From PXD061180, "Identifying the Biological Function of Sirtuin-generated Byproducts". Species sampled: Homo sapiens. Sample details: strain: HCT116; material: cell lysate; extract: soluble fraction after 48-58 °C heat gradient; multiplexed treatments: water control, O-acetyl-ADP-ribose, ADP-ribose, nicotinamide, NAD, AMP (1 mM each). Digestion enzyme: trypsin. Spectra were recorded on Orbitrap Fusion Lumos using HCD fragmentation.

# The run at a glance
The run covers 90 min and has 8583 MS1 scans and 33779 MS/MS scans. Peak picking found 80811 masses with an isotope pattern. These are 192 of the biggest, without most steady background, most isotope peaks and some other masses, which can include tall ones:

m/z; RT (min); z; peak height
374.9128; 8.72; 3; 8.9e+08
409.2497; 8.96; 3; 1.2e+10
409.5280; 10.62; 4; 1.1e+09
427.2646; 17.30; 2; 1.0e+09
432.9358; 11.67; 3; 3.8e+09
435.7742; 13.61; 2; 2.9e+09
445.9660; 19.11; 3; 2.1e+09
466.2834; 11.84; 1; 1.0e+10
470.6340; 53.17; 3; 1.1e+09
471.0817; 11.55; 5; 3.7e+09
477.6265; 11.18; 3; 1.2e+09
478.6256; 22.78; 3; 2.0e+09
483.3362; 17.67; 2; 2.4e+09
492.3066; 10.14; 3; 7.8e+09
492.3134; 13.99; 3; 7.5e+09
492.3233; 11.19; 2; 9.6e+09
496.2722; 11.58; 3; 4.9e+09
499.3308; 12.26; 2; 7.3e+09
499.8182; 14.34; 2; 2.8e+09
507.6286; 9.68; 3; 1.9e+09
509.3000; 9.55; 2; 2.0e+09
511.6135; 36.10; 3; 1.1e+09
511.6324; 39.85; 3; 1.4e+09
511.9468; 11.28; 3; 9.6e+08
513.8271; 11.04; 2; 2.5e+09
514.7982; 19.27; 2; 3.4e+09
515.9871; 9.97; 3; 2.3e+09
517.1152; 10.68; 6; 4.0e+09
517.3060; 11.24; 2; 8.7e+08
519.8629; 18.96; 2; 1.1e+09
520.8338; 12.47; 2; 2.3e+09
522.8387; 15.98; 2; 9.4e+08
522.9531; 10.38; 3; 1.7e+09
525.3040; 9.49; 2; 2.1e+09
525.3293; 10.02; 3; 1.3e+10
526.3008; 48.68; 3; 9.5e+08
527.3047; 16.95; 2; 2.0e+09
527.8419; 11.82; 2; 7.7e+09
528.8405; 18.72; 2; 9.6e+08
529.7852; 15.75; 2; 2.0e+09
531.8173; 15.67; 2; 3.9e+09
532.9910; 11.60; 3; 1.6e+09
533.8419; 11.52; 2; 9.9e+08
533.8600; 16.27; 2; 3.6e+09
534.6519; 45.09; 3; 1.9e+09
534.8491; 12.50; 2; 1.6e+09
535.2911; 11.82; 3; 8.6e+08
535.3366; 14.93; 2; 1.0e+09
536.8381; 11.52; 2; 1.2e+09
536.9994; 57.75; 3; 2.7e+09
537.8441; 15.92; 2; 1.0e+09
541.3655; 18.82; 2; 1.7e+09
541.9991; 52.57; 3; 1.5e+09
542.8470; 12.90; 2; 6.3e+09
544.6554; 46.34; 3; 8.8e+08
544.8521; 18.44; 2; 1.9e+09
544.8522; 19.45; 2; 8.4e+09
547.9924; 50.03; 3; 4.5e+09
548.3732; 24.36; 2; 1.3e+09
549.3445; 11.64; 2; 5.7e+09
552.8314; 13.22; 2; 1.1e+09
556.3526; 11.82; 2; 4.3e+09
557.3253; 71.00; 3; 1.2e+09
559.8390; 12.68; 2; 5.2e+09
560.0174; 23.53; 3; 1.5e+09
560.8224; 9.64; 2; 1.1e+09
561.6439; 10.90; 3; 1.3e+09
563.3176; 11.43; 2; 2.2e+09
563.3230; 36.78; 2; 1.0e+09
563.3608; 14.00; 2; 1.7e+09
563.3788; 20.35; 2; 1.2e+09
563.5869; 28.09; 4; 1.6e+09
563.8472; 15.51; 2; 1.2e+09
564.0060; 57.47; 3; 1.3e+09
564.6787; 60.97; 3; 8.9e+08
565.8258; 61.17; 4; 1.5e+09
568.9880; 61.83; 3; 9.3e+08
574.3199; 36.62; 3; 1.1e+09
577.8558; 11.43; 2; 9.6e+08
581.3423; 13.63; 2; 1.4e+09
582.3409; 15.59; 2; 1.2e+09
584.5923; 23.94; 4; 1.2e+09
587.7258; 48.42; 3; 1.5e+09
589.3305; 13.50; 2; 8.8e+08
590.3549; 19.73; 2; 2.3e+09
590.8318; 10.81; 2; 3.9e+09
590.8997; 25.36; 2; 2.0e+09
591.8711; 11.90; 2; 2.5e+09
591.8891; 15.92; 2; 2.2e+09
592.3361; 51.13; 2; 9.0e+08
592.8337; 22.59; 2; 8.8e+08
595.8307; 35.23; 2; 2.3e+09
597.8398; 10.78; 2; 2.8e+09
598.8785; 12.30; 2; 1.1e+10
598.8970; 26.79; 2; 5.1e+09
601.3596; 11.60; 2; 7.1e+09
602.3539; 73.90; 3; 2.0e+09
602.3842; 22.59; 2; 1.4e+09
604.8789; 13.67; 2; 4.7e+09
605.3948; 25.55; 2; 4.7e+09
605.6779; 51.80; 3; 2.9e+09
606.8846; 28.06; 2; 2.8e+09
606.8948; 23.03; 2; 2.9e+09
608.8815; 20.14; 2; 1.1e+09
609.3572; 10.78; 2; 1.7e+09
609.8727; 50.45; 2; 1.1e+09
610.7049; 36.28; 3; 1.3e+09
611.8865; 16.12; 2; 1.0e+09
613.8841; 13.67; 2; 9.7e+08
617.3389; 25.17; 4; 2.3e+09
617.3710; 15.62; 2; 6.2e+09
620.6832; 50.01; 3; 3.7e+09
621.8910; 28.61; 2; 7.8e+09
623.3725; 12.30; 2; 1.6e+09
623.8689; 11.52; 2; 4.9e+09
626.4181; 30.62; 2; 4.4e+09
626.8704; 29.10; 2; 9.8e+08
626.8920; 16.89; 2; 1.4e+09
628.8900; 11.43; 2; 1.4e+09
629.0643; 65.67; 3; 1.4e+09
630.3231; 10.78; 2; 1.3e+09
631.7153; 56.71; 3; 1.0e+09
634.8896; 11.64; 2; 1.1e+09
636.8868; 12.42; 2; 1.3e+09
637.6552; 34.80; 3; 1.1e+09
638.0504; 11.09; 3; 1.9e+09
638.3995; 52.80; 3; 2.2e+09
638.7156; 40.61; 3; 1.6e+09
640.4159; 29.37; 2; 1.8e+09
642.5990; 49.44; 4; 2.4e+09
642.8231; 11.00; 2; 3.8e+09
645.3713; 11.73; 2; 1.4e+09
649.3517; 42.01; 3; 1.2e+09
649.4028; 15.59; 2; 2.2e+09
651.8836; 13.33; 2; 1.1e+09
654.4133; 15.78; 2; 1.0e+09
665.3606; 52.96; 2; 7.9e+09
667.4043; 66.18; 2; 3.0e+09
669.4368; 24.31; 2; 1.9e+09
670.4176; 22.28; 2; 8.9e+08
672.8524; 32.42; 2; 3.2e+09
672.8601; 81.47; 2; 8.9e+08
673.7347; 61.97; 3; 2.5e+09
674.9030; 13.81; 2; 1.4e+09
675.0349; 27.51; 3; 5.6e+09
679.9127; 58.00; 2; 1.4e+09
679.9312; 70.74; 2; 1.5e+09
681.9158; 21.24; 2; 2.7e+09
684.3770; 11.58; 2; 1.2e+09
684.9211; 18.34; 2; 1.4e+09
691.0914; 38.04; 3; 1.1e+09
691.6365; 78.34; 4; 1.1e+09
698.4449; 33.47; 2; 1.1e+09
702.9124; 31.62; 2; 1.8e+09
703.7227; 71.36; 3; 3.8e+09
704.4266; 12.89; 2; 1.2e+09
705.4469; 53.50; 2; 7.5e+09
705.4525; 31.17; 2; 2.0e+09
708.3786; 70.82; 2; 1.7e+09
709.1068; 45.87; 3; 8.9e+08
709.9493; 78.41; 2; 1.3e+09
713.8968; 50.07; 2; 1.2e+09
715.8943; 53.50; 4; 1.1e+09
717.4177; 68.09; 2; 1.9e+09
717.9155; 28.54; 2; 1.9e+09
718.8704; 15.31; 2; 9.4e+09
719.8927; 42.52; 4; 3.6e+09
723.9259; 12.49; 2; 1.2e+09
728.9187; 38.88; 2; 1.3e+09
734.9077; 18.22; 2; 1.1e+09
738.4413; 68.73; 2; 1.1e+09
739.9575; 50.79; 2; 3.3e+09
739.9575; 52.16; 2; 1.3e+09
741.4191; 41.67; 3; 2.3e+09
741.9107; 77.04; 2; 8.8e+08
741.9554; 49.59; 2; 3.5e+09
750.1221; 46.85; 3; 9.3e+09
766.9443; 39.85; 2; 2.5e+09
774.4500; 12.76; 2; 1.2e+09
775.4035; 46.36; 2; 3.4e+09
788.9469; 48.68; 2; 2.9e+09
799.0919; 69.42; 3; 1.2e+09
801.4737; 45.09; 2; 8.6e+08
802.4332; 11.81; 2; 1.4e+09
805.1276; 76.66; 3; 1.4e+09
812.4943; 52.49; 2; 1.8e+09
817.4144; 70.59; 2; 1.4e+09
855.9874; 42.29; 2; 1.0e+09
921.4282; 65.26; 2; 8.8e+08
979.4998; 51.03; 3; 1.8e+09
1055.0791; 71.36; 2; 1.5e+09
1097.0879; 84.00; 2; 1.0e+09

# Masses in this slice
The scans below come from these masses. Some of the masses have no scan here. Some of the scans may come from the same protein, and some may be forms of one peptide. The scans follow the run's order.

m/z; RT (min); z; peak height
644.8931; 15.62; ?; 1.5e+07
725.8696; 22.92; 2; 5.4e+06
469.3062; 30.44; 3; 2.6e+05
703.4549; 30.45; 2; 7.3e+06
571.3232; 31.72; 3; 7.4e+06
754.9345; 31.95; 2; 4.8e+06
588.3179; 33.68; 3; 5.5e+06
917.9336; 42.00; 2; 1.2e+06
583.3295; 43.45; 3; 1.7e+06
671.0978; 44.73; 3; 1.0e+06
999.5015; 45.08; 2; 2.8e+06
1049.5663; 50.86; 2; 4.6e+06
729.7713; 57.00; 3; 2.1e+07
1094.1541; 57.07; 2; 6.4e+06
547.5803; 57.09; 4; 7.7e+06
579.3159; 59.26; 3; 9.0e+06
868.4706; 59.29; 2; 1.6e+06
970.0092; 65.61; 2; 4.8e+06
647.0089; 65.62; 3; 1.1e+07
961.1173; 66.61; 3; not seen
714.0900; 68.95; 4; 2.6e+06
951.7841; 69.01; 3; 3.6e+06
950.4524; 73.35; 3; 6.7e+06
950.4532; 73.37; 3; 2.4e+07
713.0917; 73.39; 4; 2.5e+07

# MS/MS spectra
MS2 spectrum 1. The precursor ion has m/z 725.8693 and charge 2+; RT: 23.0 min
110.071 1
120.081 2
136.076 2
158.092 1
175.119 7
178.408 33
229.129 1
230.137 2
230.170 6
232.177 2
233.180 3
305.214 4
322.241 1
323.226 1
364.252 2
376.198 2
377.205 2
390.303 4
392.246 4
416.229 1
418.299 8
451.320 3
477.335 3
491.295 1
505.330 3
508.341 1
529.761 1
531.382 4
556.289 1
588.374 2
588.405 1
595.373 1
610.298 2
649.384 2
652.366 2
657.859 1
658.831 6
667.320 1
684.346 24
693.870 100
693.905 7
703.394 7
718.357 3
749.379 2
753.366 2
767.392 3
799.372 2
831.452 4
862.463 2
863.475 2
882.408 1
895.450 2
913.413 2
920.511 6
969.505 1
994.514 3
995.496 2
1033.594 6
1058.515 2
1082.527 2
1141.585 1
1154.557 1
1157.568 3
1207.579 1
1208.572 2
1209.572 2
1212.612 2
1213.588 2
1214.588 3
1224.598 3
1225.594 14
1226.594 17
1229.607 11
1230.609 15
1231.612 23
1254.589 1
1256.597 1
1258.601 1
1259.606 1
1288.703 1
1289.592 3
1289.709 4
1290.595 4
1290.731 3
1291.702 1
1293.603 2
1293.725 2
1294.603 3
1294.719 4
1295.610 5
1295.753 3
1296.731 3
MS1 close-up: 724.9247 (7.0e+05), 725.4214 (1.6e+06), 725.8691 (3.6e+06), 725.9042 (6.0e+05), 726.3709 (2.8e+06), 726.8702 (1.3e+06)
Putative peptide: (tmtpro)-SLM(ox)DQYFAR, 0.90
Source protein: Eukaryotic translation initiation factor 4 gamma 2 (EIF4G2, P78344)
Fragment matches:
- precursor-CH4SO++, 693.870
- y5+, 684.346
- b4-CH4SO+, 703.394
- y1+, 175.119
- tag ion, 305.214
- b5-CH4SO+, 831.452
- b1+, 392.246
- b2+, 505.330
- b4+, 767.392
- a2+, 477.335
- b6-CH4SO+, 994.514
- imm Y, 136.076
- y8-CH4SO+, 995.496
- y3-NH3+, 376.198
- imm F, 120.081
- y6+, 799.372
- b4-H2O+, 749.379
- b6+, 1058.515
- b3+, 652.366
- a1+, 364.252
- b5+, 895.450
- b8-H2O+ iso1, 1259.606
- y7-CH4SO+, 882.408
- y5-NH3+, 667.320
- y2-NH3+, 229.129
- b7-CH4SO+, 1141.585
- b8-H2O+, 1258.601
- y1-NH3+, 158.092
- y4+, 556.289

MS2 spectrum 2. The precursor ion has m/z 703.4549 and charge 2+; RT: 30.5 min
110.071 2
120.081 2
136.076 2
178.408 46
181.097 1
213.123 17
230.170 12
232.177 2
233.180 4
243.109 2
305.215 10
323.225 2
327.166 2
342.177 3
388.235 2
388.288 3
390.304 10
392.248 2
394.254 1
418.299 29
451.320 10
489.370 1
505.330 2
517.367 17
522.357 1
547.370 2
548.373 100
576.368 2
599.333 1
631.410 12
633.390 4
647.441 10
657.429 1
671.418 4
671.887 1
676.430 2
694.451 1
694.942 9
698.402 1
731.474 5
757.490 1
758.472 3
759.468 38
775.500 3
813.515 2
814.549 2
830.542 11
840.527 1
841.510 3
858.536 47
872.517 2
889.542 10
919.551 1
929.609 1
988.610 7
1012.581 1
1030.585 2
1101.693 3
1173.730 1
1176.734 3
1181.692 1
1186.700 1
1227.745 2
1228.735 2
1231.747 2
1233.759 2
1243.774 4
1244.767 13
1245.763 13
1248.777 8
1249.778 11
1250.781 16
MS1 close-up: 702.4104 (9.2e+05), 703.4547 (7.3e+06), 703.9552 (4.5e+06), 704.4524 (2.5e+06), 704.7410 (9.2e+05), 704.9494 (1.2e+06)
Putative peptide: (tmtpro)-LVNQVPK(tmtpro), 0.99
Source protein: Eukaryotic translation initiation factor 3 subunit F (EIF3F, O00303)
Fragment matches:
- y2+, 548.373
- b5+, 858.536
- b4+, 759.468
- b1+, 418.299
- b2+, 517.367
- b3+, 631.410
- a5+, 830.542
- a1+, 390.304
- y5+, 889.542
- y3+, 647.441
- tag ion, 305.215
- y1+, 451.320
- precursor-NH3++, 694.942
- y6+, 988.610
- a4+, 731.474
- y4-NH3+, 758.472
- b5-NH3+, 841.510
- int(VNQ), 342.177
- y4+, 775.500
- int(NQ), 243.109
- y5-NH3+, 872.517
- b5-H2O+, 840.527
- precursor-H2O++, 694.451
- a2+, 489.370
- y4-H2O+, 757.490

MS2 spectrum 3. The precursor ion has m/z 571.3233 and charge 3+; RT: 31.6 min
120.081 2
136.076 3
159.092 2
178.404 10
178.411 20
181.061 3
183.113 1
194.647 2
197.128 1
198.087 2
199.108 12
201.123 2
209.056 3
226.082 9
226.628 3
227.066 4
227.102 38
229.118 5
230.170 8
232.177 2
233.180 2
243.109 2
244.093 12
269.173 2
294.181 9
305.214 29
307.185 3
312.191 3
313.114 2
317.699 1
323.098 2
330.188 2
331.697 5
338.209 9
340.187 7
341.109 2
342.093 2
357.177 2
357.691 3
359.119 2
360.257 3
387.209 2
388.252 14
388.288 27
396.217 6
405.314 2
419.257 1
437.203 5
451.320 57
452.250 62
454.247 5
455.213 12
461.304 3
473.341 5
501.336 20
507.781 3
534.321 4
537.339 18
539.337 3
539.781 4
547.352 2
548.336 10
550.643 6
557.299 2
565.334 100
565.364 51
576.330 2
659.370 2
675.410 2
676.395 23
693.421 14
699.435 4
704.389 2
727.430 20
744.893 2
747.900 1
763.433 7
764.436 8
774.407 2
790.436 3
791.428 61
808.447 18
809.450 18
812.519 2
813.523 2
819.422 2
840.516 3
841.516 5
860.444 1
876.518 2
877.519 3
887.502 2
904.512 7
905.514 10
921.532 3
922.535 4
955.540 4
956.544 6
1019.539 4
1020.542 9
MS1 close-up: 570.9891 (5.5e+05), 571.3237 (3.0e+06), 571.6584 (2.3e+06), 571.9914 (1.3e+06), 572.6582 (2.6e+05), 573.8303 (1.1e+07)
Putative peptide: (tmtpro)-M(ox)LPEIDQNK(tmtpro), 0.99
Source protein: Eukaryotic translation initiation factor 4 gamma 2 (EIF4G2, P78344)
Fragment matches:
- b2+, 565.334
- b1+, 452.250
- b4+, 791.428
- y1+, 451.320
- y2+, 565.364
- int(PE), 227.102
- tag ion, 305.214
- y3-NH3+, 676.395
- b2-CH4SO+, 501.336
- b4-CH4SO+, 727.430
- y4+ iso1, 809.450
- a2+, 537.339
- y4+, 808.447
- y3+, 693.421
- int(PE-CO), 199.108
- int(DQ), 244.093
- int(PEID), 455.213
- y2-NH3+, 548.336
- b5+, 904.512
- int(LPE), 340.187
- a4+, 763.433
- y4-NH3++, 396.217
- int(ID), 229.118
- b6+, 1019.539
- b6-CH4SO+, 955.540
- y5+, 921.532
- b5-CH4SO+, 840.516
- y4-H2O+, 790.436
- a5+, 876.518
- y3-H2O+, 675.410
- int(IDQ), 357.177
- y2-H2O+, 547.352
- int(ID-CO), 201.123
- int(QN), 243.109

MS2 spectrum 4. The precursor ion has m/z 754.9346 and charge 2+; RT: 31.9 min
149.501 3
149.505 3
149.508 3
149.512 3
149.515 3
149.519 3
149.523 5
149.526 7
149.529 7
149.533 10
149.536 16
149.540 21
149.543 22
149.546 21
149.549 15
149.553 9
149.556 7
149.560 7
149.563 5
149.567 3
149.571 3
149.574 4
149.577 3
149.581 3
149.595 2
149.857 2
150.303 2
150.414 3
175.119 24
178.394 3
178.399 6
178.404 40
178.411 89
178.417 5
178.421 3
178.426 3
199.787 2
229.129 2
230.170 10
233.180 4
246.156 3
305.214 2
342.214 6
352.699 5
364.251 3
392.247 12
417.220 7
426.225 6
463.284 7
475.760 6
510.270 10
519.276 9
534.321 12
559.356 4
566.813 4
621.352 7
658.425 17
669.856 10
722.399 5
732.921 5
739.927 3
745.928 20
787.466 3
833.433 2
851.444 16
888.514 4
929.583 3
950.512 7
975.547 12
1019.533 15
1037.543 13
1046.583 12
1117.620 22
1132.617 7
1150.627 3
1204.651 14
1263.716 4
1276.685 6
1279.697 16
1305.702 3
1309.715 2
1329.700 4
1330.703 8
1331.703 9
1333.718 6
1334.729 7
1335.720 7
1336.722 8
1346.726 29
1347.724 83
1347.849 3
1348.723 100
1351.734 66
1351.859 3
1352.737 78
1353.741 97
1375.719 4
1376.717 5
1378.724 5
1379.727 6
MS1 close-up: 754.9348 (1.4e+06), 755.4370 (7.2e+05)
Putative peptide: (tmtpro)-TGAESTSLVIAR, 0.50; else (tmtpro)-TGAESTSVLIAR, 0.15; else (tmtpro)-TGASETSLVIAR, 0.05
The peaks leave doubt about the order of one residue pair.
Source protein: Ephrin type-B receptor 1 (EPHB1, P54762), if the peptide is right
Fragment matches, assuming the first:
- y1+, 175.119
- precursor-H2O++, 745.928
- y6+, 658.425
- b6+, 851.444
- b3+, 534.321
- y9+, 975.547
- y10+, 1046.583
- b9-H2O+, 1132.617
- b2+, 463.284
- y3-NH3+, 342.214
- b10+, 1263.716
- y2+, 246.156
- b9+, 1150.627
- y2-NH3+, 229.129
- b6-H2O+, 833.433
- tag ion, 305.214

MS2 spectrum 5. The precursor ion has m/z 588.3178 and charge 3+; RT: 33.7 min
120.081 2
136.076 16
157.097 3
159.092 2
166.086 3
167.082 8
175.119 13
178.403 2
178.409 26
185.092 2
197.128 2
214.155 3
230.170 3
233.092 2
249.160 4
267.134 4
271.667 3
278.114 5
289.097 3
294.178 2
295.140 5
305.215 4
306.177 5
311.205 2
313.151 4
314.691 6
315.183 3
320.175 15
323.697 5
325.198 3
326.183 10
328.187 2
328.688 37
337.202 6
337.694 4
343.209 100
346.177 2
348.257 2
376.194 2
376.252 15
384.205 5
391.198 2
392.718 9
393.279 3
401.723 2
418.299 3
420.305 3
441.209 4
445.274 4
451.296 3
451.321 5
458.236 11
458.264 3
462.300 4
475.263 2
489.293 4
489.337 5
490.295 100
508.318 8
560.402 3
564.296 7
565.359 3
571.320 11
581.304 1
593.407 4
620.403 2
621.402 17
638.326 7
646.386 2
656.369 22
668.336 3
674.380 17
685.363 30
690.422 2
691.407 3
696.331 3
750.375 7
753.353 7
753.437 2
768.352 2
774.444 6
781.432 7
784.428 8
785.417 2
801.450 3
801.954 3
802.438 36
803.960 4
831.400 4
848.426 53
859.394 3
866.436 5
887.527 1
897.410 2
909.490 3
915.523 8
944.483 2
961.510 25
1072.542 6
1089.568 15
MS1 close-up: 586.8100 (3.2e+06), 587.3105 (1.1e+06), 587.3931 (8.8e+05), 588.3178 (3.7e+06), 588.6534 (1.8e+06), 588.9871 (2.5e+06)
Putative peptide: (tmtpro)-ANPSQIYNIDPAR, 0.99
Source protein: Serine--tRNA ligase, mitochondrial (SARS2, Q9NP81)
Fragment matches:
- b2+, 490.295
- y3+, 343.209
- y7+, 848.426
- b5+, 802.438
- y6+, 685.363
- y8+, 961.510
- b4-H2O+, 656.369
- b4+, 674.380
- imm Y, 136.076
- b1+, 376.252
- y9+, 1089.568
- y1+, 175.119
- y4+, 458.236
- y5+, 571.320
- y3-NH3+, 326.183
- b5-H2O+, 784.428
- int(PS-H2O), 167.082
- b6+, 915.523
- y9-NH3+, 1072.542
- a5+, 774.444
- int(YN), 278.114
- int(PSQ-H2O), 295.140
- tag ion, 305.215
- int(PSQ), 313.151
- y7-NH3+, 831.400
- a2+, 462.300
- y4-NH3+, 441.209
- y6-NH3+, 668.336
- y3-H2O+, 325.198
- int(PS-CO), 157.097
- a4+, 646.386
- a1+, 348.257
- int(PS), 185.092
- int(IYN), 391.198
- b5-NH3+, 785.417
- y8-NH3+, 944.483
- a6+, 887.527

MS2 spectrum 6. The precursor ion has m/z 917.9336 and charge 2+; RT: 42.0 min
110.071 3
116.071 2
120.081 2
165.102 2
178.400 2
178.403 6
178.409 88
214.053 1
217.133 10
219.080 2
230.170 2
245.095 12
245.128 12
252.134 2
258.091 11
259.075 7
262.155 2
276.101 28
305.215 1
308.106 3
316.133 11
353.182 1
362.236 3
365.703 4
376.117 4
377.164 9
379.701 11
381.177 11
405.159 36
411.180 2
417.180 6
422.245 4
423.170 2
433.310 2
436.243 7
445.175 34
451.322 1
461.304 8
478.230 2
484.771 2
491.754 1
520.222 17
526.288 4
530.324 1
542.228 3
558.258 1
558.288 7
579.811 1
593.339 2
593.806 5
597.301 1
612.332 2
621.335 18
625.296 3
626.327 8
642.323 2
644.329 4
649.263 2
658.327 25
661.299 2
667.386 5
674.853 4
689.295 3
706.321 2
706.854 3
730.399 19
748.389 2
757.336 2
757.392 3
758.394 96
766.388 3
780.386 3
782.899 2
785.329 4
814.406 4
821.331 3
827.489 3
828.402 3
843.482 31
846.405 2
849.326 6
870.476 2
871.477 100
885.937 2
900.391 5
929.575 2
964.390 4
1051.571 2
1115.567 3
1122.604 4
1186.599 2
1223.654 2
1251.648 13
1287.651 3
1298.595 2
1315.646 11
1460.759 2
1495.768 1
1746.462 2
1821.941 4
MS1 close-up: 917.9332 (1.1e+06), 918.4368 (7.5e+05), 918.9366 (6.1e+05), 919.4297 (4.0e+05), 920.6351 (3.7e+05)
Putative peptide: (tmtpro)-GVC(cam)HIPM(ox)AEPFC(cam)P, 0.99
Source protein: S-methyl-5'-thioadenosine phosphorylase (MTAP, Q13126)
Fragment matches:
- b5+, 871.477
- b4+, 758.394
- y3-H2O+, 405.159
- int(PM(ox)AE), 445.175
- a5+, 843.482
- y2+, 276.101
- b9++, 658.327
- a4+, 730.399
- b3+, 621.335
- y4+, 520.222
- b9-CH4SO+, 1251.648
- int(PF), 245.128
- int(PM(ox)), 245.095
- int(PM(ox)A), 316.133
- b9+, 1315.646
- y2-H2O+, 258.091
- int(PF-CO), 217.133
- b2+, 461.304
- b7++, 558.288
- y7-H2O+, 849.326
- y8-CH4SO+, 900.391
- b8++, 593.806
- y8+, 964.390
- b8-CH4SO+, 1122.604
- int(FC(cam)), 308.106
- b10++, 706.854
- int(PM(ox)AEP), 542.228
- int(PM(ox)AEPF), 689.295
- b7+, 1115.567
- b11++, 780.386
- imm H, 110.071
- b1+, 362.236
- a9+, 1287.651
- a3+, 593.339
- imm F, 120.081
- a2+, 433.310
- b8+, 1186.599
- int(C(cam)HI), 411.180
- y3+, 423.170
- y1+, 116.071
- y5+, 649.263
- precursor-CH4SO++, 885.937
- b7-CH4SO+, 1051.571
- int(M(ox)A), 219.080
- b6++, 484.771
- tag ion, 305.215
- b11-CH4SO+, 1495.768

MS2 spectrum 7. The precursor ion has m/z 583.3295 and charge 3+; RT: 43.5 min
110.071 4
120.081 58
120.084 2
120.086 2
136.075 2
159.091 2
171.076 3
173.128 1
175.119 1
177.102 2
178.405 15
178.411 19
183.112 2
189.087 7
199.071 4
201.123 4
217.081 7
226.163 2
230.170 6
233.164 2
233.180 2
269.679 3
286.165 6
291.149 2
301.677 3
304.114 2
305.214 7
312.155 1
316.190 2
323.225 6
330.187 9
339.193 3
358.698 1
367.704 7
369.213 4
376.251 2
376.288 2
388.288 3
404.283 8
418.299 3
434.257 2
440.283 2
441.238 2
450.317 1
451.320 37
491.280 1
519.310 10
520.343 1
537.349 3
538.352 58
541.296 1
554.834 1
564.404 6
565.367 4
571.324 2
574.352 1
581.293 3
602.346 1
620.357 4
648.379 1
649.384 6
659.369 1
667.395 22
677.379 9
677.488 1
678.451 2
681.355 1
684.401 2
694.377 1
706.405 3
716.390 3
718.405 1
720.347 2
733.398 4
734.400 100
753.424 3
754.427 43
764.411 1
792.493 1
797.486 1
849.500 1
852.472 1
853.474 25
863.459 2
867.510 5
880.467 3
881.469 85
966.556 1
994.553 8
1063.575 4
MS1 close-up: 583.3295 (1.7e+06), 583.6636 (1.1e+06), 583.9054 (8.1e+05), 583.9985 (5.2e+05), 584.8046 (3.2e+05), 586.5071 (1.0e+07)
Putative peptide: (tmtpro)-VDTGGFLSESK(tmtpro), 0.99
Source protein: Myb-related protein B (MYBL2, P10244)
Fragment matches:
- b5+, 734.400
- b6+, 881.469
- y2+, 538.352
- imm F, 120.081
- y4+, 754.427
- y1+, 451.320
- a6+, 853.474
- y3+, 667.395
- b2+, 519.310
- b4+, 677.379
- b1+, 404.283
- b7+, 994.553
- int(DT-CO), 189.087
- int(DT), 217.081
- tag ion, 305.214
- y3-H2O+, 649.384
- y5+, 867.510
- int(LS), 201.123
- b3+, 620.357
- b8-H2O+, 1063.575
- int(DT-H2O), 199.071
- y2++, 269.679
- a5+, 706.405
- b5-H2O+, 716.390
- b6-H2O+, 863.459
- a1+, 376.288
- int(LS-H2O), 183.112
- y1++, 226.163
- y5++, 434.257
- int(SES), 304.114
- a7+, 966.556
- y2-H2O+, 520.343
- int(LS-CO), 173.128
- b4-H2O+, 659.369
- b3-H2O+, 602.346
- y5-H2O+, 849.500

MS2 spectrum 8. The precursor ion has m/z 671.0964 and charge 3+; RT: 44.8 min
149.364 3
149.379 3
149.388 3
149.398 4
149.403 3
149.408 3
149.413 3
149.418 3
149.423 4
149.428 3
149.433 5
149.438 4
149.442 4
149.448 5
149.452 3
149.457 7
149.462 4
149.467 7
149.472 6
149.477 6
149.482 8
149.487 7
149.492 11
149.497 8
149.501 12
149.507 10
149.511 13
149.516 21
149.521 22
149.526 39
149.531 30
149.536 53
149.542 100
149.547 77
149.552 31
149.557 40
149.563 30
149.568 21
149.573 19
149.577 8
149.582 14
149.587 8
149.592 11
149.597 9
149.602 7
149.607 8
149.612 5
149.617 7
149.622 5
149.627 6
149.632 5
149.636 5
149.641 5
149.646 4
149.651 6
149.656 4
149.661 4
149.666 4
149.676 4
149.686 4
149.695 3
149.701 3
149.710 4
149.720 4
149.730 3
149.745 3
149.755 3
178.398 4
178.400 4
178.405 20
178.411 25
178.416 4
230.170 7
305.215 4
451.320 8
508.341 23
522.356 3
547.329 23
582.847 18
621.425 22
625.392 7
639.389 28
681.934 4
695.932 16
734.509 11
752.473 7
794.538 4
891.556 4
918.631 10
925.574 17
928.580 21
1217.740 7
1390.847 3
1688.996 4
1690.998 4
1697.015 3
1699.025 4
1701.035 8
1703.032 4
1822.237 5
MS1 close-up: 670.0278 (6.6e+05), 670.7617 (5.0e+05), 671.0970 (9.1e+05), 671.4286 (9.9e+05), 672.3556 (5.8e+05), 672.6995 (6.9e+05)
Putative peptide: (tmtpro)-GK(tmtpro)PSDALILGK(tmtpro), 0.99
Source protein: S-methyl-5'-thioadenosine phosphorylase (MTAP, Q13126)
Fragment matches:
- b7++, 639.389
- b5++, 547.329
- y2+, 508.341
- y3+, 621.425
- b6++, 582.847
- b8++, 695.932
- y4+, 734.509
- y6+, 918.631
- y1+, 451.320
- b9++, 752.473
- y9+, 1217.740
- b2+, 794.538
- tag ion, 305.215
- b8+, 1390.847

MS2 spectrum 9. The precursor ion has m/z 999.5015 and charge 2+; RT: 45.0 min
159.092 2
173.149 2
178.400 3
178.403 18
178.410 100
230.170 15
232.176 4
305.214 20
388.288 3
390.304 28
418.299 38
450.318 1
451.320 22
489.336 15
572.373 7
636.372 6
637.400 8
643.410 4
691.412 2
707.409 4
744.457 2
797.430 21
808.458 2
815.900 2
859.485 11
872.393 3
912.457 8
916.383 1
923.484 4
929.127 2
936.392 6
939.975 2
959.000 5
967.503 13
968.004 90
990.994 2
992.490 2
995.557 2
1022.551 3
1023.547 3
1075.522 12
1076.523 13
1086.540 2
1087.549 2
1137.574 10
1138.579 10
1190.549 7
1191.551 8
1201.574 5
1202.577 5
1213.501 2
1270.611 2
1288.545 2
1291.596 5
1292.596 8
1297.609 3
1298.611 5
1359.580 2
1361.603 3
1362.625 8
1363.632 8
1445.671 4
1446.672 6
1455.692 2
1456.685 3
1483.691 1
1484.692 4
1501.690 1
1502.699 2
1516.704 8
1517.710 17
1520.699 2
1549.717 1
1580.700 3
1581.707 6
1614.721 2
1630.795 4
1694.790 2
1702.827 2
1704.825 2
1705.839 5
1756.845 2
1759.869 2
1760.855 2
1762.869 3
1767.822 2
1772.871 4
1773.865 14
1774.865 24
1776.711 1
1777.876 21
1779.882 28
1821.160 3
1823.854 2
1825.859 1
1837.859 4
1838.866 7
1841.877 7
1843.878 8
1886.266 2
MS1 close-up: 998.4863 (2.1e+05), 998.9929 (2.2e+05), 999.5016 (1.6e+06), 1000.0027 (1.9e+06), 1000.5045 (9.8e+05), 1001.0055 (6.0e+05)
Putative peptide: (tmtpro)-IAM(ox)ATDYDC(cam)WK(tmtpro), 0.99
Source protein: S-methyl-5'-thioadenosine phosphorylase (MTAP, Q13126)
Fragment matches:
- b1+, 418.299
- a1+, 390.304
- y1+, 451.320
- y3+, 797.430
- tag ion, 305.214
- b2+, 489.336
- precursor-CH4SO++, 967.503
- y5+ iso1, 1076.523
- y5+, 1075.522
- b6-CH4SO+, 859.485
- b8-CH4SO+ iso1, 1138.579
- b8-CH4SO+, 1137.574
- y2+, 637.400
- y6+ iso1, 1191.551
- y8+ iso1, 1363.632
- y7+ iso1, 1292.596
- y10-CH4SO+, 1516.704
- y8+, 1362.625
- y4+, 912.457
- b3-CH4SO+, 572.373
- y6+, 1190.549
- y9-CH4SO+ iso1, 1446.672
- b3+, 636.372
- y7+, 1291.596
- b8+ iso1, 1202.577
- b8+, 1201.574
- b6+, 923.484
- b4+, 707.409
- b4-CH4SO+, 643.410
- y9-CH4SO+, 1445.671
- b9+, 1361.603
- b7-CH4SO+ iso1, 1023.547
- y10+, 1580.700
- b9-CH4SO+, 1297.609
- b7-CH4SO+, 1022.551
- b5-CH4SO+, 744.457
- b7+ iso1, 1087.549
- b5+, 808.458
- imm W, 159.092
- precursor-NH3++, 990.994
- b7+, 1086.540
- b10-CH4SO+, 1483.691

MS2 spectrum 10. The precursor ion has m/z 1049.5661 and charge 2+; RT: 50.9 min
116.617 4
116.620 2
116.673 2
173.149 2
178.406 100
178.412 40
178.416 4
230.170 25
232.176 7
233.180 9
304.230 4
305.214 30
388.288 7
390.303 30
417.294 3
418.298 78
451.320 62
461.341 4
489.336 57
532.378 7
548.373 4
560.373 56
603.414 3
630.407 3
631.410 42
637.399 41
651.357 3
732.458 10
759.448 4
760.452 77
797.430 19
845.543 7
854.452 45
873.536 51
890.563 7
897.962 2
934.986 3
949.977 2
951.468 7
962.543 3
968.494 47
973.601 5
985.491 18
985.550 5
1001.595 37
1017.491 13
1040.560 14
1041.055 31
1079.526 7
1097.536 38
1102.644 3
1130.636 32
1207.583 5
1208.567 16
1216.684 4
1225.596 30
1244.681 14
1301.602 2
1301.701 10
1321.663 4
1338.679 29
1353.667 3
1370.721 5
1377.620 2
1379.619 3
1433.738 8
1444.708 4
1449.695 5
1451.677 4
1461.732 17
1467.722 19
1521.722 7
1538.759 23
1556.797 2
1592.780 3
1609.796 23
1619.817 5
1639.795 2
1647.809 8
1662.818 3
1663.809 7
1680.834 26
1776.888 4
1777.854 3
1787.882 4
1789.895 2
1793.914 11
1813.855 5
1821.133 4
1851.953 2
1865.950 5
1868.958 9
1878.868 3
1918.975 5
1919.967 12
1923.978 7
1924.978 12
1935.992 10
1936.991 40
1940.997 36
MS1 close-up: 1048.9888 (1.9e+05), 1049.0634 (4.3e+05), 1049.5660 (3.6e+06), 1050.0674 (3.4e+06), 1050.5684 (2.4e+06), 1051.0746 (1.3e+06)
Putative peptide: (tmtpro)-LAAAELQENGC(cam)WK(tmtpro), 0.99
Source protein: Glucose 1,6-bisphosphate synthase (PGM2L1, Q6PCE3)
Fragment matches:
- b1+, 418.298
- b5+, 760.452
- y1+, 451.320
- b2+, 489.336
- b3+, 560.373
- b6+, 873.536
- y5+, 968.494
- y4+, 854.452
- b4+, 631.410
- y2+, 637.399
- y6+, 1097.536
- b7+, 1001.595
- b8+, 1130.636
- precursor-NH3++, 1041.055
- y7+, 1225.596
- a1+, 390.303
- tag ion, 305.214
- y8+, 1338.679
- y12+, 1680.834
- y10+, 1538.759
- y11+, 1609.796
- y9+, 1467.722
- y3+, 797.430
- b11+, 1461.732
- y7-NH3+, 1208.567
- b9+, 1244.681
- precursor-H2O++, 1040.560
- a5+, 732.458
- b10+, 1301.701
- a11+, 1433.738
- b12+, 1647.809
- y5-NH3+, 951.468
- y6-H2O+, 1079.526
- a3+, 532.378
- y12-NH3+, 1663.809
- y10-NH3+, 1521.722
- a6+, 845.543
- a12+, 1619.817
- y7-H2O+, 1207.583
- a7+, 973.601
- a2+, 461.341
- a9+, 1216.684
- b11-NH3+, 1444.708
- y8-NH3+, 1321.663
- a4+, 603.414
- y11-NH3+, 1592.780
- a8+, 1102.644
- y12-H2O+, 1662.818

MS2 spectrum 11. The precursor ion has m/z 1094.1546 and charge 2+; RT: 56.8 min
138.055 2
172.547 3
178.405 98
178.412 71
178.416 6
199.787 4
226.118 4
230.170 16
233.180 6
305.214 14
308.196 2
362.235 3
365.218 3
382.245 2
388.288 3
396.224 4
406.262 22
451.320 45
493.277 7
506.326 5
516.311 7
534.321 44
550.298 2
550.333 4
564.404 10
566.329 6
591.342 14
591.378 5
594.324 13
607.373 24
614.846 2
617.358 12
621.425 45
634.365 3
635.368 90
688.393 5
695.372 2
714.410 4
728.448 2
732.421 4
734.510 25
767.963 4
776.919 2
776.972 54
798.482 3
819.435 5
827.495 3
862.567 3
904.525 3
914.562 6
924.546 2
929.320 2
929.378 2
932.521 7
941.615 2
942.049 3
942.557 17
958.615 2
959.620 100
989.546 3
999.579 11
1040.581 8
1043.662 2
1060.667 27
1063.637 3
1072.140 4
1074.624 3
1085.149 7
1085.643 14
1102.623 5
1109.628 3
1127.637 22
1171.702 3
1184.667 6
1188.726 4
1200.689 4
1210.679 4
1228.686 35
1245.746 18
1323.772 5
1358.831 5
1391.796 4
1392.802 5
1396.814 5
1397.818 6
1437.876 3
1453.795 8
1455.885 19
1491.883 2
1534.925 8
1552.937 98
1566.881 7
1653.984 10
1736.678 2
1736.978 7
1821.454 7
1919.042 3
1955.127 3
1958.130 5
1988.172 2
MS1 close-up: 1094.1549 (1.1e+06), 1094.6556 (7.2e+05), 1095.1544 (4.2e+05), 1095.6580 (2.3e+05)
Putative peptide: (tmtpro)-TQTPPLGQTPQLGLK(tmtpro), 0.99
Source protein: Eukaryotic translation initiation factor 4 gamma 2 (EIF4G2, P78344)
Fragment matches:
- y6+, 959.620
- y12+, 1552.937
- b3+, 635.368
- y12++, 776.972
- y3+, 621.425
- y1+, 451.320
- b2+, 534.321
- b9+, 1228.686
- y7+, 1060.667
- y4+, 734.510
- a3+, 607.373
- b1+, 406.262
- b8+, 1127.637
- y11+, 1455.885
- y9+, 1245.746
- b6+, 942.557
- tag ion, 305.214
- precursor-NH3++, 1085.643
- int(PPLGQT), 594.324
- b3-H2O+, 617.358
- b7+, 999.579
- y2+, 564.404
- y13+, 1653.984
- b11+, 1453.795
- y12-H2O+, 1534.925
- precursor-H2O++, 1085.149
- int(PPLGQ), 493.277
- b12+, 1566.881
- b2-H2O+, 516.311
- b14+, 1736.978
- a6+, 914.562
- a2+, 506.326
- y10+, 1358.831
- b9-H2O+, 1210.679
- int(PQ), 226.118
- b4+, 732.421
- a9+, 1200.689
- y12-H2O++, 767.963
- int(PLGQ), 396.224
- b4-H2O+, 714.410
- y8+, 1188.726
- y8-NH3+, 1171.702
- y5+, 862.567
- y13++, 827.495
- y11-H2O+, 1437.876
- int(PPLG), 365.218
- b8-H2O+, 1109.628
- b6-H2O+, 924.546
- int(PPL), 308.196
- y11++, 728.448

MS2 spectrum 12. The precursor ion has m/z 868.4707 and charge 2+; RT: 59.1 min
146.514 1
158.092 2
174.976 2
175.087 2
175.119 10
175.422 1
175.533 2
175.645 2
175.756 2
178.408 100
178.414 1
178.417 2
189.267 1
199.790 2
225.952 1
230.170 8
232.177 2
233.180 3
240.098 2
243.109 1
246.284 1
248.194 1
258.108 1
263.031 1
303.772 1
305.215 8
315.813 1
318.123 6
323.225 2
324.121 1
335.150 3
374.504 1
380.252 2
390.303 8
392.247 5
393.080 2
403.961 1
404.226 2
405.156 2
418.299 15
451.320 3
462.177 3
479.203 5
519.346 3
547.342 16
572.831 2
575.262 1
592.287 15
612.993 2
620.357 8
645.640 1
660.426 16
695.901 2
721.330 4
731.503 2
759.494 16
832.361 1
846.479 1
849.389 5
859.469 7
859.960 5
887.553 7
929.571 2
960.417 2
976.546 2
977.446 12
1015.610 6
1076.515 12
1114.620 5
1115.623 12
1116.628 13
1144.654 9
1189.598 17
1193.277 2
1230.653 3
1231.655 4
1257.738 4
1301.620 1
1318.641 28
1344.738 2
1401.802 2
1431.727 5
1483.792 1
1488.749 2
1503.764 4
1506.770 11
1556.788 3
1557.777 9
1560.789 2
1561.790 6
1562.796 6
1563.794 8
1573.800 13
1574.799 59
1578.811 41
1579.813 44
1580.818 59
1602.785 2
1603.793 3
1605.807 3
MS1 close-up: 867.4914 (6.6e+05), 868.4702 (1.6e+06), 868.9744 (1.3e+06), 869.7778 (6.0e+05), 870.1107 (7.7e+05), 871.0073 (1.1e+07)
Putative peptide: (tmtpro)-LELVQQELGSC(cam)R, 0.99
Source protein: AN1-type zinc finger protein 3 (ZFAND3, Q9H8U3)
Fragment matches:
- y11+, 1318.641
- y10+, 1189.598
- b4+, 759.494
- b3+, 660.426
- b2+, 547.342
- b1+, 418.299
- y5+, 592.287
- y8+, 977.446
- y9+, 1076.515
- y1+, 175.119
- b7+, 1144.654
- a1+, 390.303
- tag ion, 305.215
- b5+, 887.553
- precursor-H2O++, 859.469
- y2-NH3+, 318.123
- b6+, 1015.610
- y4+, 479.203
- y7+, 849.389
- precursor-NH3++, 859.960
- y6+, 721.330
- b8+, 1257.738
- y4-NH3+, 462.177
- a2+, 519.346
- y2+, 335.150
- b10+, 1401.802
- y3-NH3+, 405.156
- y1-NH3+, 158.092
- y8-NH3+, 960.417
- a4+, 731.503
- y11-NH3+, 1301.620
- y7-NH3+, 832.361
- y5-NH3+, 575.262

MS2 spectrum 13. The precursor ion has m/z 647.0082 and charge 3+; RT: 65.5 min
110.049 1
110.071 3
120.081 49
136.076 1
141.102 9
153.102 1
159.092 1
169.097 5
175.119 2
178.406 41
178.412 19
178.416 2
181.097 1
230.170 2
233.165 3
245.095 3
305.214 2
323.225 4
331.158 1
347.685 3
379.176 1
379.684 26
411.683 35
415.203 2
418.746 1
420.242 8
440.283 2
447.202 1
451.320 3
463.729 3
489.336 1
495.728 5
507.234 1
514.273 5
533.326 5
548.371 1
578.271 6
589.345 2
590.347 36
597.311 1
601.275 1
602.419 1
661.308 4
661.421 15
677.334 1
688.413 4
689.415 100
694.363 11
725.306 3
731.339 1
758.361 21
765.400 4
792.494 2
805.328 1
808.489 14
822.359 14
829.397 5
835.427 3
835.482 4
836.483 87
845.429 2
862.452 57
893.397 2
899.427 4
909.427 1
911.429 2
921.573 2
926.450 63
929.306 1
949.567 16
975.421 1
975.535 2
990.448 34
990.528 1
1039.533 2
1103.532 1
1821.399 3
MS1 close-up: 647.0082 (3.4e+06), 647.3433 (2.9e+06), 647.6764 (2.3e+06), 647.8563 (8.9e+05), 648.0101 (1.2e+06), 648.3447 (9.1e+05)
Putative peptide: (tmtpro)-DLGVFIPAPM(ox)AQGM(ox)R, 0.99
Source protein: Eukaryotic translation initiation factor 4 gamma 2 (EIF4G2, P78344)
Fragment matches:
- b4+, 689.415
- b5+, 836.483
- y9-CH4SO+, 926.450
- imm F, 120.081
- b3+, 590.347
- y7++, 411.683
- y9+, 990.448
- y7-CH4SO++, 379.684
- y7-CH4SO+, 758.361
- b6+, 949.567
- a4+, 661.421
- y7+, 822.359
- a5+, 808.489
- int(PA-CO), 141.102
- b1+, 420.242
- y5+, 578.271
- int(PA), 169.097
- b2+, 533.326
- y9++, 495.728
- y8-CH4SO+, 829.397
- y5-CH4SO+, 514.273
- y6-CH4SO+, 661.308
- y9-CH4SO++, 463.729
- int(PM(ox)), 245.095
- y6+, 725.306
- y8+, 893.397
- a6+, 921.573
- tag ion, 305.214
- y1+, 175.119
- y10-CH4SO+, 1039.533
- y8-CH4SO++, 415.203
- y3+, 379.176
- y4+, 507.234
- y8++, 447.202
- y10+, 1103.532
- y7-NH3+, 805.328

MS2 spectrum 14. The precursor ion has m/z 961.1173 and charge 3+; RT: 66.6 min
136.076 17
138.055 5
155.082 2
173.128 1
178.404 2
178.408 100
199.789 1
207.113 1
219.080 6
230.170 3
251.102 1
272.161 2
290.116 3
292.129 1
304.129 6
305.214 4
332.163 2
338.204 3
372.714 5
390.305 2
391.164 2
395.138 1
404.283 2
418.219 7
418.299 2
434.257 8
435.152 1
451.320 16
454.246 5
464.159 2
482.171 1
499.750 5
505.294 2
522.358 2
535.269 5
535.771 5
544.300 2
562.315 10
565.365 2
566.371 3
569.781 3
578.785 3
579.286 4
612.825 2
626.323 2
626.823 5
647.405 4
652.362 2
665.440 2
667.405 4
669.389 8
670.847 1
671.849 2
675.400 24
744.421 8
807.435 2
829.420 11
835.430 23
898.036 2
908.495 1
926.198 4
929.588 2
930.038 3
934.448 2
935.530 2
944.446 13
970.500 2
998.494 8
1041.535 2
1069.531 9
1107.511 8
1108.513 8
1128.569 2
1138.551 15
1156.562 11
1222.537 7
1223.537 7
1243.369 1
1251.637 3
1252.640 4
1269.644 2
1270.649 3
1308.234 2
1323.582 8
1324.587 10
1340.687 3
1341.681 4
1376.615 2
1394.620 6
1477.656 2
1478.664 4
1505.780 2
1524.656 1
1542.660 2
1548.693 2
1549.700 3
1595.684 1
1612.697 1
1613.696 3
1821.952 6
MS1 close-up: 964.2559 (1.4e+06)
Putative peptide: (tmtpro)-EAGIC(cam)YASIAM(ox)ATDYDC(cam)W(diox)K(tmtpro), 0.90
Source protein: S-methyl-5'-thioadenosine phosphorylase (MTAP, Q13126)
Fragment matches:
- b4+, 675.400
- b5+, 835.430
- imm Y, 136.076
- y1+, 451.320
- b8-H2O+, 1138.551
- y4+, 944.446
- y3+, 829.420
- b8+, 1156.562
- y7+ iso1, 1324.587
- b3+, 562.315
- b7+, 1069.531
- b1+, 434.257
- b6+, 998.494
- y2+, 669.389
- y5+ iso1, 1108.513
- y5+, 1107.511
- y7+, 1323.582
- y6+ iso1, 1223.537
- y6+, 1222.537
- int(AM(ox)), 219.080
- y8+, 1394.620
- b10+ iso1, 1341.681
- tag ion, 305.214
- a4+, 647.405
- b10+, 1340.687
- b9+ iso1, 1270.649
- y10-CH4SO+ iso1, 1549.700
- b9-H2O+, 1251.637
- int(AM(ox)A), 290.116
- y2-NH3+, 652.362
- b9+, 1269.644
- y8-H2O+, 1376.615
- a6+, 970.500
- y9-CH4SO+, 1477.656
- y10-CH4SO+, 1548.693
- int(ASI), 272.161
- b3-H2O+, 544.300
- a7+, 1041.535
- int(AM(ox)AT), 391.164
- int(IAM(ox)), 332.163
- b2+, 505.294
- a8+, 1128.569
- a5+, 807.435
- int(C(cam)YA), 395.138
- y10+, 1612.697
- int(M(ox)ATD), 435.152
- int(C(cam)YAS), 482.171

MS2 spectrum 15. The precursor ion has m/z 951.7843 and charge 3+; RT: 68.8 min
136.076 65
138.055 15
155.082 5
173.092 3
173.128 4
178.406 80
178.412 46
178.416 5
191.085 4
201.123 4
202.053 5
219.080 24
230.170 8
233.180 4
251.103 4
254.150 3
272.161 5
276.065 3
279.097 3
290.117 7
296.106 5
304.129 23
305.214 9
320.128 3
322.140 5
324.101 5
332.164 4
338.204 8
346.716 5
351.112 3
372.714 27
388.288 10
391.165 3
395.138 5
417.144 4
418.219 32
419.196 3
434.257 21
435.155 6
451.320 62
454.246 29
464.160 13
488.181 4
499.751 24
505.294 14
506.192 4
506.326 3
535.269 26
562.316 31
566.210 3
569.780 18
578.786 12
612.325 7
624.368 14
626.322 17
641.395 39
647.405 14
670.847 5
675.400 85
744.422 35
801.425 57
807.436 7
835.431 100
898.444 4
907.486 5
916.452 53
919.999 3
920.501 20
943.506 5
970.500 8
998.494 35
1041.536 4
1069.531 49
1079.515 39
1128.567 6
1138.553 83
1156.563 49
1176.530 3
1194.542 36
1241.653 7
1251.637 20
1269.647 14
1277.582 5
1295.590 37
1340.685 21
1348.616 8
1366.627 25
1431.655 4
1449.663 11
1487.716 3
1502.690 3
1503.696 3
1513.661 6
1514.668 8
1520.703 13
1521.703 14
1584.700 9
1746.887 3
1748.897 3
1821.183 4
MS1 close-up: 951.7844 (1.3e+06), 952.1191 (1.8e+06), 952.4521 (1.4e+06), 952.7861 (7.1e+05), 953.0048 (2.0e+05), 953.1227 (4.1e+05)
Compared with scan 14, the neutral mass is about 28.00 Da lighter. Shared peaks include that scan's b4+, b5+, b6+, b7+, b8+, b9+, b10+ and y1+. Moved by the same mass: scan 14's y2+ to 641.395, y3+ to 801.425, y4+ to 916.452, y5+ to 1079.515, y6+ to 1194.542.
Putative peptide: (tmtpro)-EAGIC(cam)YASIAM(ox)ATDYDC(cam)W(kyn)K(tmtpro), 0.90
Source protein: S-methyl-5'-thioadenosine phosphorylase (MTAP, Q13126)
Fragment matches:
- b5+, 835.431
- b4+, 675.400
- b8-H2O+, 1138.553
- imm Y, 136.076
- y1+, 451.320
- y3+, 801.425
- y4+, 916.452
- b8+, 1156.563
- b7+, 1069.531
- y5+, 1079.515
- y2+, 641.395
- y7+, 1295.590
- y6+, 1194.542
- b6+, 998.494
- b3+, 562.316
- y8+, 1366.627
- int(AM(ox)), 219.080
- int(YAS-H2O), 304.129
- b10+, 1340.685
- b1+, 434.257
- b9-H2O+, 1251.637
- b9+, 1269.647
- a4+, 647.405
- y2-NH3+, 624.368
- y10-CH4SO+ iso1, 1521.703
- b2+, 505.294
- y10-CH4SO+, 1520.703
- y9-CH4SO+, 1449.663
- tag ion, 305.214
- y10+, 1584.700
- a6+, 970.500
- y8-H2O+, 1348.616
- y9+ iso1, 1514.668
- int(AM(ox)A), 290.117
- a9+, 1241.653
- a5+, 807.436
- y9+, 1513.661
- a8+, 1128.567
- int(M(ox)ATD), 435.155
- y7-H2O+, 1277.582
- int(C(cam)YA), 395.138
- int(ASI), 272.161
- int(YAS), 322.140
- int(AT-H2O), 155.082
- int(C(cam)Y-CO), 296.106
- int(C(cam)Y), 324.101
- int(SI-CO), 173.128
- int(AM(ox)-CO), 191.085
- a7+, 1041.536
- y4-H2O+, 898.444
- int(SI), 201.123
- int(DY-CO), 251.103
- int(IAM(ox)), 332.164
- y6-H2O+, 1176.530
- int(ASI-H2O), 254.150
- int(SIAM(ox)), 419.196
- int(DY), 279.097
- int(AM(ox)AT), 391.165
- b11+, 1487.716
- int(M(ox)AT), 320.128
- int(AT), 173.092
- int(DC(cam)), 276.065
- int(C(cam)W(kyn)), 351.112

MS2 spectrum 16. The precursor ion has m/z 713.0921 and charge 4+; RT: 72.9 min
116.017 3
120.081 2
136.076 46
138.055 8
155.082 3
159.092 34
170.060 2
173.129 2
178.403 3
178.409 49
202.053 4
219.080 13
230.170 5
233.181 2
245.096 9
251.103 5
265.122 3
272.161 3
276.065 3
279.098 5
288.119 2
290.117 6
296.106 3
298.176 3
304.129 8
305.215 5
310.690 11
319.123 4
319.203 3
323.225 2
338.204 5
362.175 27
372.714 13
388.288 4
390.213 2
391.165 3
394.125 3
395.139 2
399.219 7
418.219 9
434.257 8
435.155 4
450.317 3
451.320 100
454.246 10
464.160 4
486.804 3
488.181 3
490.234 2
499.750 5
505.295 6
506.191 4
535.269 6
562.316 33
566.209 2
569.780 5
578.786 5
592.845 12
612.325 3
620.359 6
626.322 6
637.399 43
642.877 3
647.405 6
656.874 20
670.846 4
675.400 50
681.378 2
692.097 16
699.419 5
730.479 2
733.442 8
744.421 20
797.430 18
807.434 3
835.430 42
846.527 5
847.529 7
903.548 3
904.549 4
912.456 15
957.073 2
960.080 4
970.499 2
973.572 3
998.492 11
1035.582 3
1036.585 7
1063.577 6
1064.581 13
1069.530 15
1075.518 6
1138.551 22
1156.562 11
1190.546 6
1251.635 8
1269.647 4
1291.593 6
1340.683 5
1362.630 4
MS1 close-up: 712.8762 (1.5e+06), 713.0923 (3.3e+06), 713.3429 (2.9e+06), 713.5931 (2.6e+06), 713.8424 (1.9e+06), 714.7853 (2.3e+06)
Against scan 15, the neutral mass is about 3.99 Da lighter. The peaks in common include that scan's b4+, b5+, b6+, b7+, b8+, b9+, b10+ and y1+. Shifted by that mass: scan 15's y2+ to 637.399, y3+ to 797.430, y4+ to 912.456, y5+ to 1075.518, y6+ to 1190.546.
Putative peptide: (tmtpro)-EAGIC(cam)YASIAM(ox)ATDYDC(cam)WK(tmtpro), 0.99
Source protein: S-methyl-5'-thioadenosine phosphorylase (MTAP, Q13126)
Fragment matches:
- y1+, 451.320
- b4+, 675.400
- imm Y, 136.076
- y2+, 637.399
- b5+, 835.430
- imm W, 159.092
- b3+, 562.316
- b8-H2O+, 1138.551
- y3+, 797.430
- b7+, 1069.530
- y4+, 912.456
- int(AM(ox)), 219.080
- b8+, 1156.562
- y2-NH3++, 310.690
- b6+, 998.492
- b1+, 434.257
- b9-H2O+, 1251.635
- y3++, 399.219
- b2+, 505.295
- a4+, 647.405
- y6+, 1190.546
- y5+, 1075.518
- y7+, 1291.593
- int(AM(ox)A), 290.117
- tag ion, 305.215
- int(DY-CO), 251.103
- int(DY), 279.098
- b10+, 1340.683
- b9+, 1269.647
- y8+, 1362.630
- int(M(ox)ATD), 435.155
- a5+, 807.434
- int(DC(cam)), 276.065
- y2++, 319.203
- int(AM(ox)AT), 391.165
- int(ASI), 272.161
- int(DYD), 394.125
- a6+, 970.499
- int(C(cam)YA), 395.139
- int(ATD), 288.119

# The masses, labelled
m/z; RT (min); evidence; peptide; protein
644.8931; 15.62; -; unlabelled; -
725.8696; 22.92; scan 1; (tmtpro)-SLM(ox)DQYFAR; EIF4G2
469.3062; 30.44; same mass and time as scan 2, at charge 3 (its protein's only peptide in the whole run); (tmtpro)-LVNQVPK(tmtpro); EIF3F (rests on one peptide)
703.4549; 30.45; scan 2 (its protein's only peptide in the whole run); (tmtpro)-LVNQVPK(tmtpro); EIF3F (rests on one peptide)
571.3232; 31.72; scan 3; (tmtpro)-M(ox)LPEIDQNK(tmtpro); EIF4G2
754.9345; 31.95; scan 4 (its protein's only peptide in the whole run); (tmtpro)-TGAESTSLVIAR (only a guess); EPHB1, if the peptide is right (rests on one peptide)
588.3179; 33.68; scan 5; (tmtpro)-ANPSQIYNIDPAR; SARS2
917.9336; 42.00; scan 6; (tmtpro)-GVC(cam)HIPM(ox)AEPFC(cam)P; MTAP
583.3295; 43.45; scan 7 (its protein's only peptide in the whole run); (tmtpro)-VDTGGFLSESK(tmtpro); MYBL2 (rests on one peptide)
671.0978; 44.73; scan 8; (tmtpro)-GK(tmtpro)PSDALILGK(tmtpro); MTAP
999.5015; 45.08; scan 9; (tmtpro)-IAM(ox)ATDYDC(cam)WK(tmtpro); MTAP
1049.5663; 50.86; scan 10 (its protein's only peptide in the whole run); (tmtpro)-LAAAELQENGC(cam)WK(tmtpro); PGM2L1 (rests on one peptide)
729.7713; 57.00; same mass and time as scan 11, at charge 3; (tmtpro)-TQTPPLGQTPQLGLK(tmtpro); EIF4G2
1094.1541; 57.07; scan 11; (tmtpro)-TQTPPLGQTPQLGLK(tmtpro); EIF4G2
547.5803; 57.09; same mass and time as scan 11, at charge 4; (tmtpro)-TQTPPLGQTPQLGLK(tmtpro); EIF4G2
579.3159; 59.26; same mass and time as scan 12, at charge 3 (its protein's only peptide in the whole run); (tmtpro)-LELVQQELGSC(cam)R; ZFAND3 (rests on one peptide)
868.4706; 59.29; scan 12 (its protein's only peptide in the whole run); (tmtpro)-LELVQQELGSC(cam)R; ZFAND3 (rests on one peptide)
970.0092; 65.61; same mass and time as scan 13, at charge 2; (tmtpro)-DLGVFIPAPM(ox)AQGM(ox)R; EIF4G2
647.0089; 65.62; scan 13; (tmtpro)-DLGVFIPAPM(ox)AQGM(ox)R; EIF4G2
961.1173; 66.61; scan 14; (tmtpro)-EAGIC(cam)YASIAM(ox)ATDYDC(cam)W(diox)K(tmtpro); MTAP
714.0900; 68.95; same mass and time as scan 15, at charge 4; (tmtpro)-EAGIC(cam)YASIAM(ox)ATDYDC(cam)W(kyn)K(tmtpro); MTAP
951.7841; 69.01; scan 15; (tmtpro)-EAGIC(cam)YASIAM(ox)ATDYDC(cam)W(kyn)K(tmtpro); MTAP
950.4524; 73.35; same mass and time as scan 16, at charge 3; (tmtpro)-EAGIC(cam)YASIAM(ox)ATDYDC(cam)WK(tmtpro); MTAP
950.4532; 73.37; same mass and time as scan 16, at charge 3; (tmtpro)-EAGIC(cam)YASIAM(ox)ATDYDC(cam)WK(tmtpro); MTAP
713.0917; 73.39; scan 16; (tmtpro)-EAGIC(cam)YASIAM(ox)ATDYDC(cam)WK(tmtpro); MTAP

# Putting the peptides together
- Scans 1, 3, 11 and 13: 4 peptides of Eukaryotic translation initiation factor 4 gamma 2 (EIF4G2, P78344). These scans cover residues 272-280, 333-347, 506-520 and 704-712 of its 907 residues.
- Scans 6, 8, 9, 14, 15 and 16: 4 peptides of S-methyl-5'-thioadenosine phosphorylase (MTAP, Q13126). These scans cover residues 39-49, 134-146 and 207-225 of its 283 residues.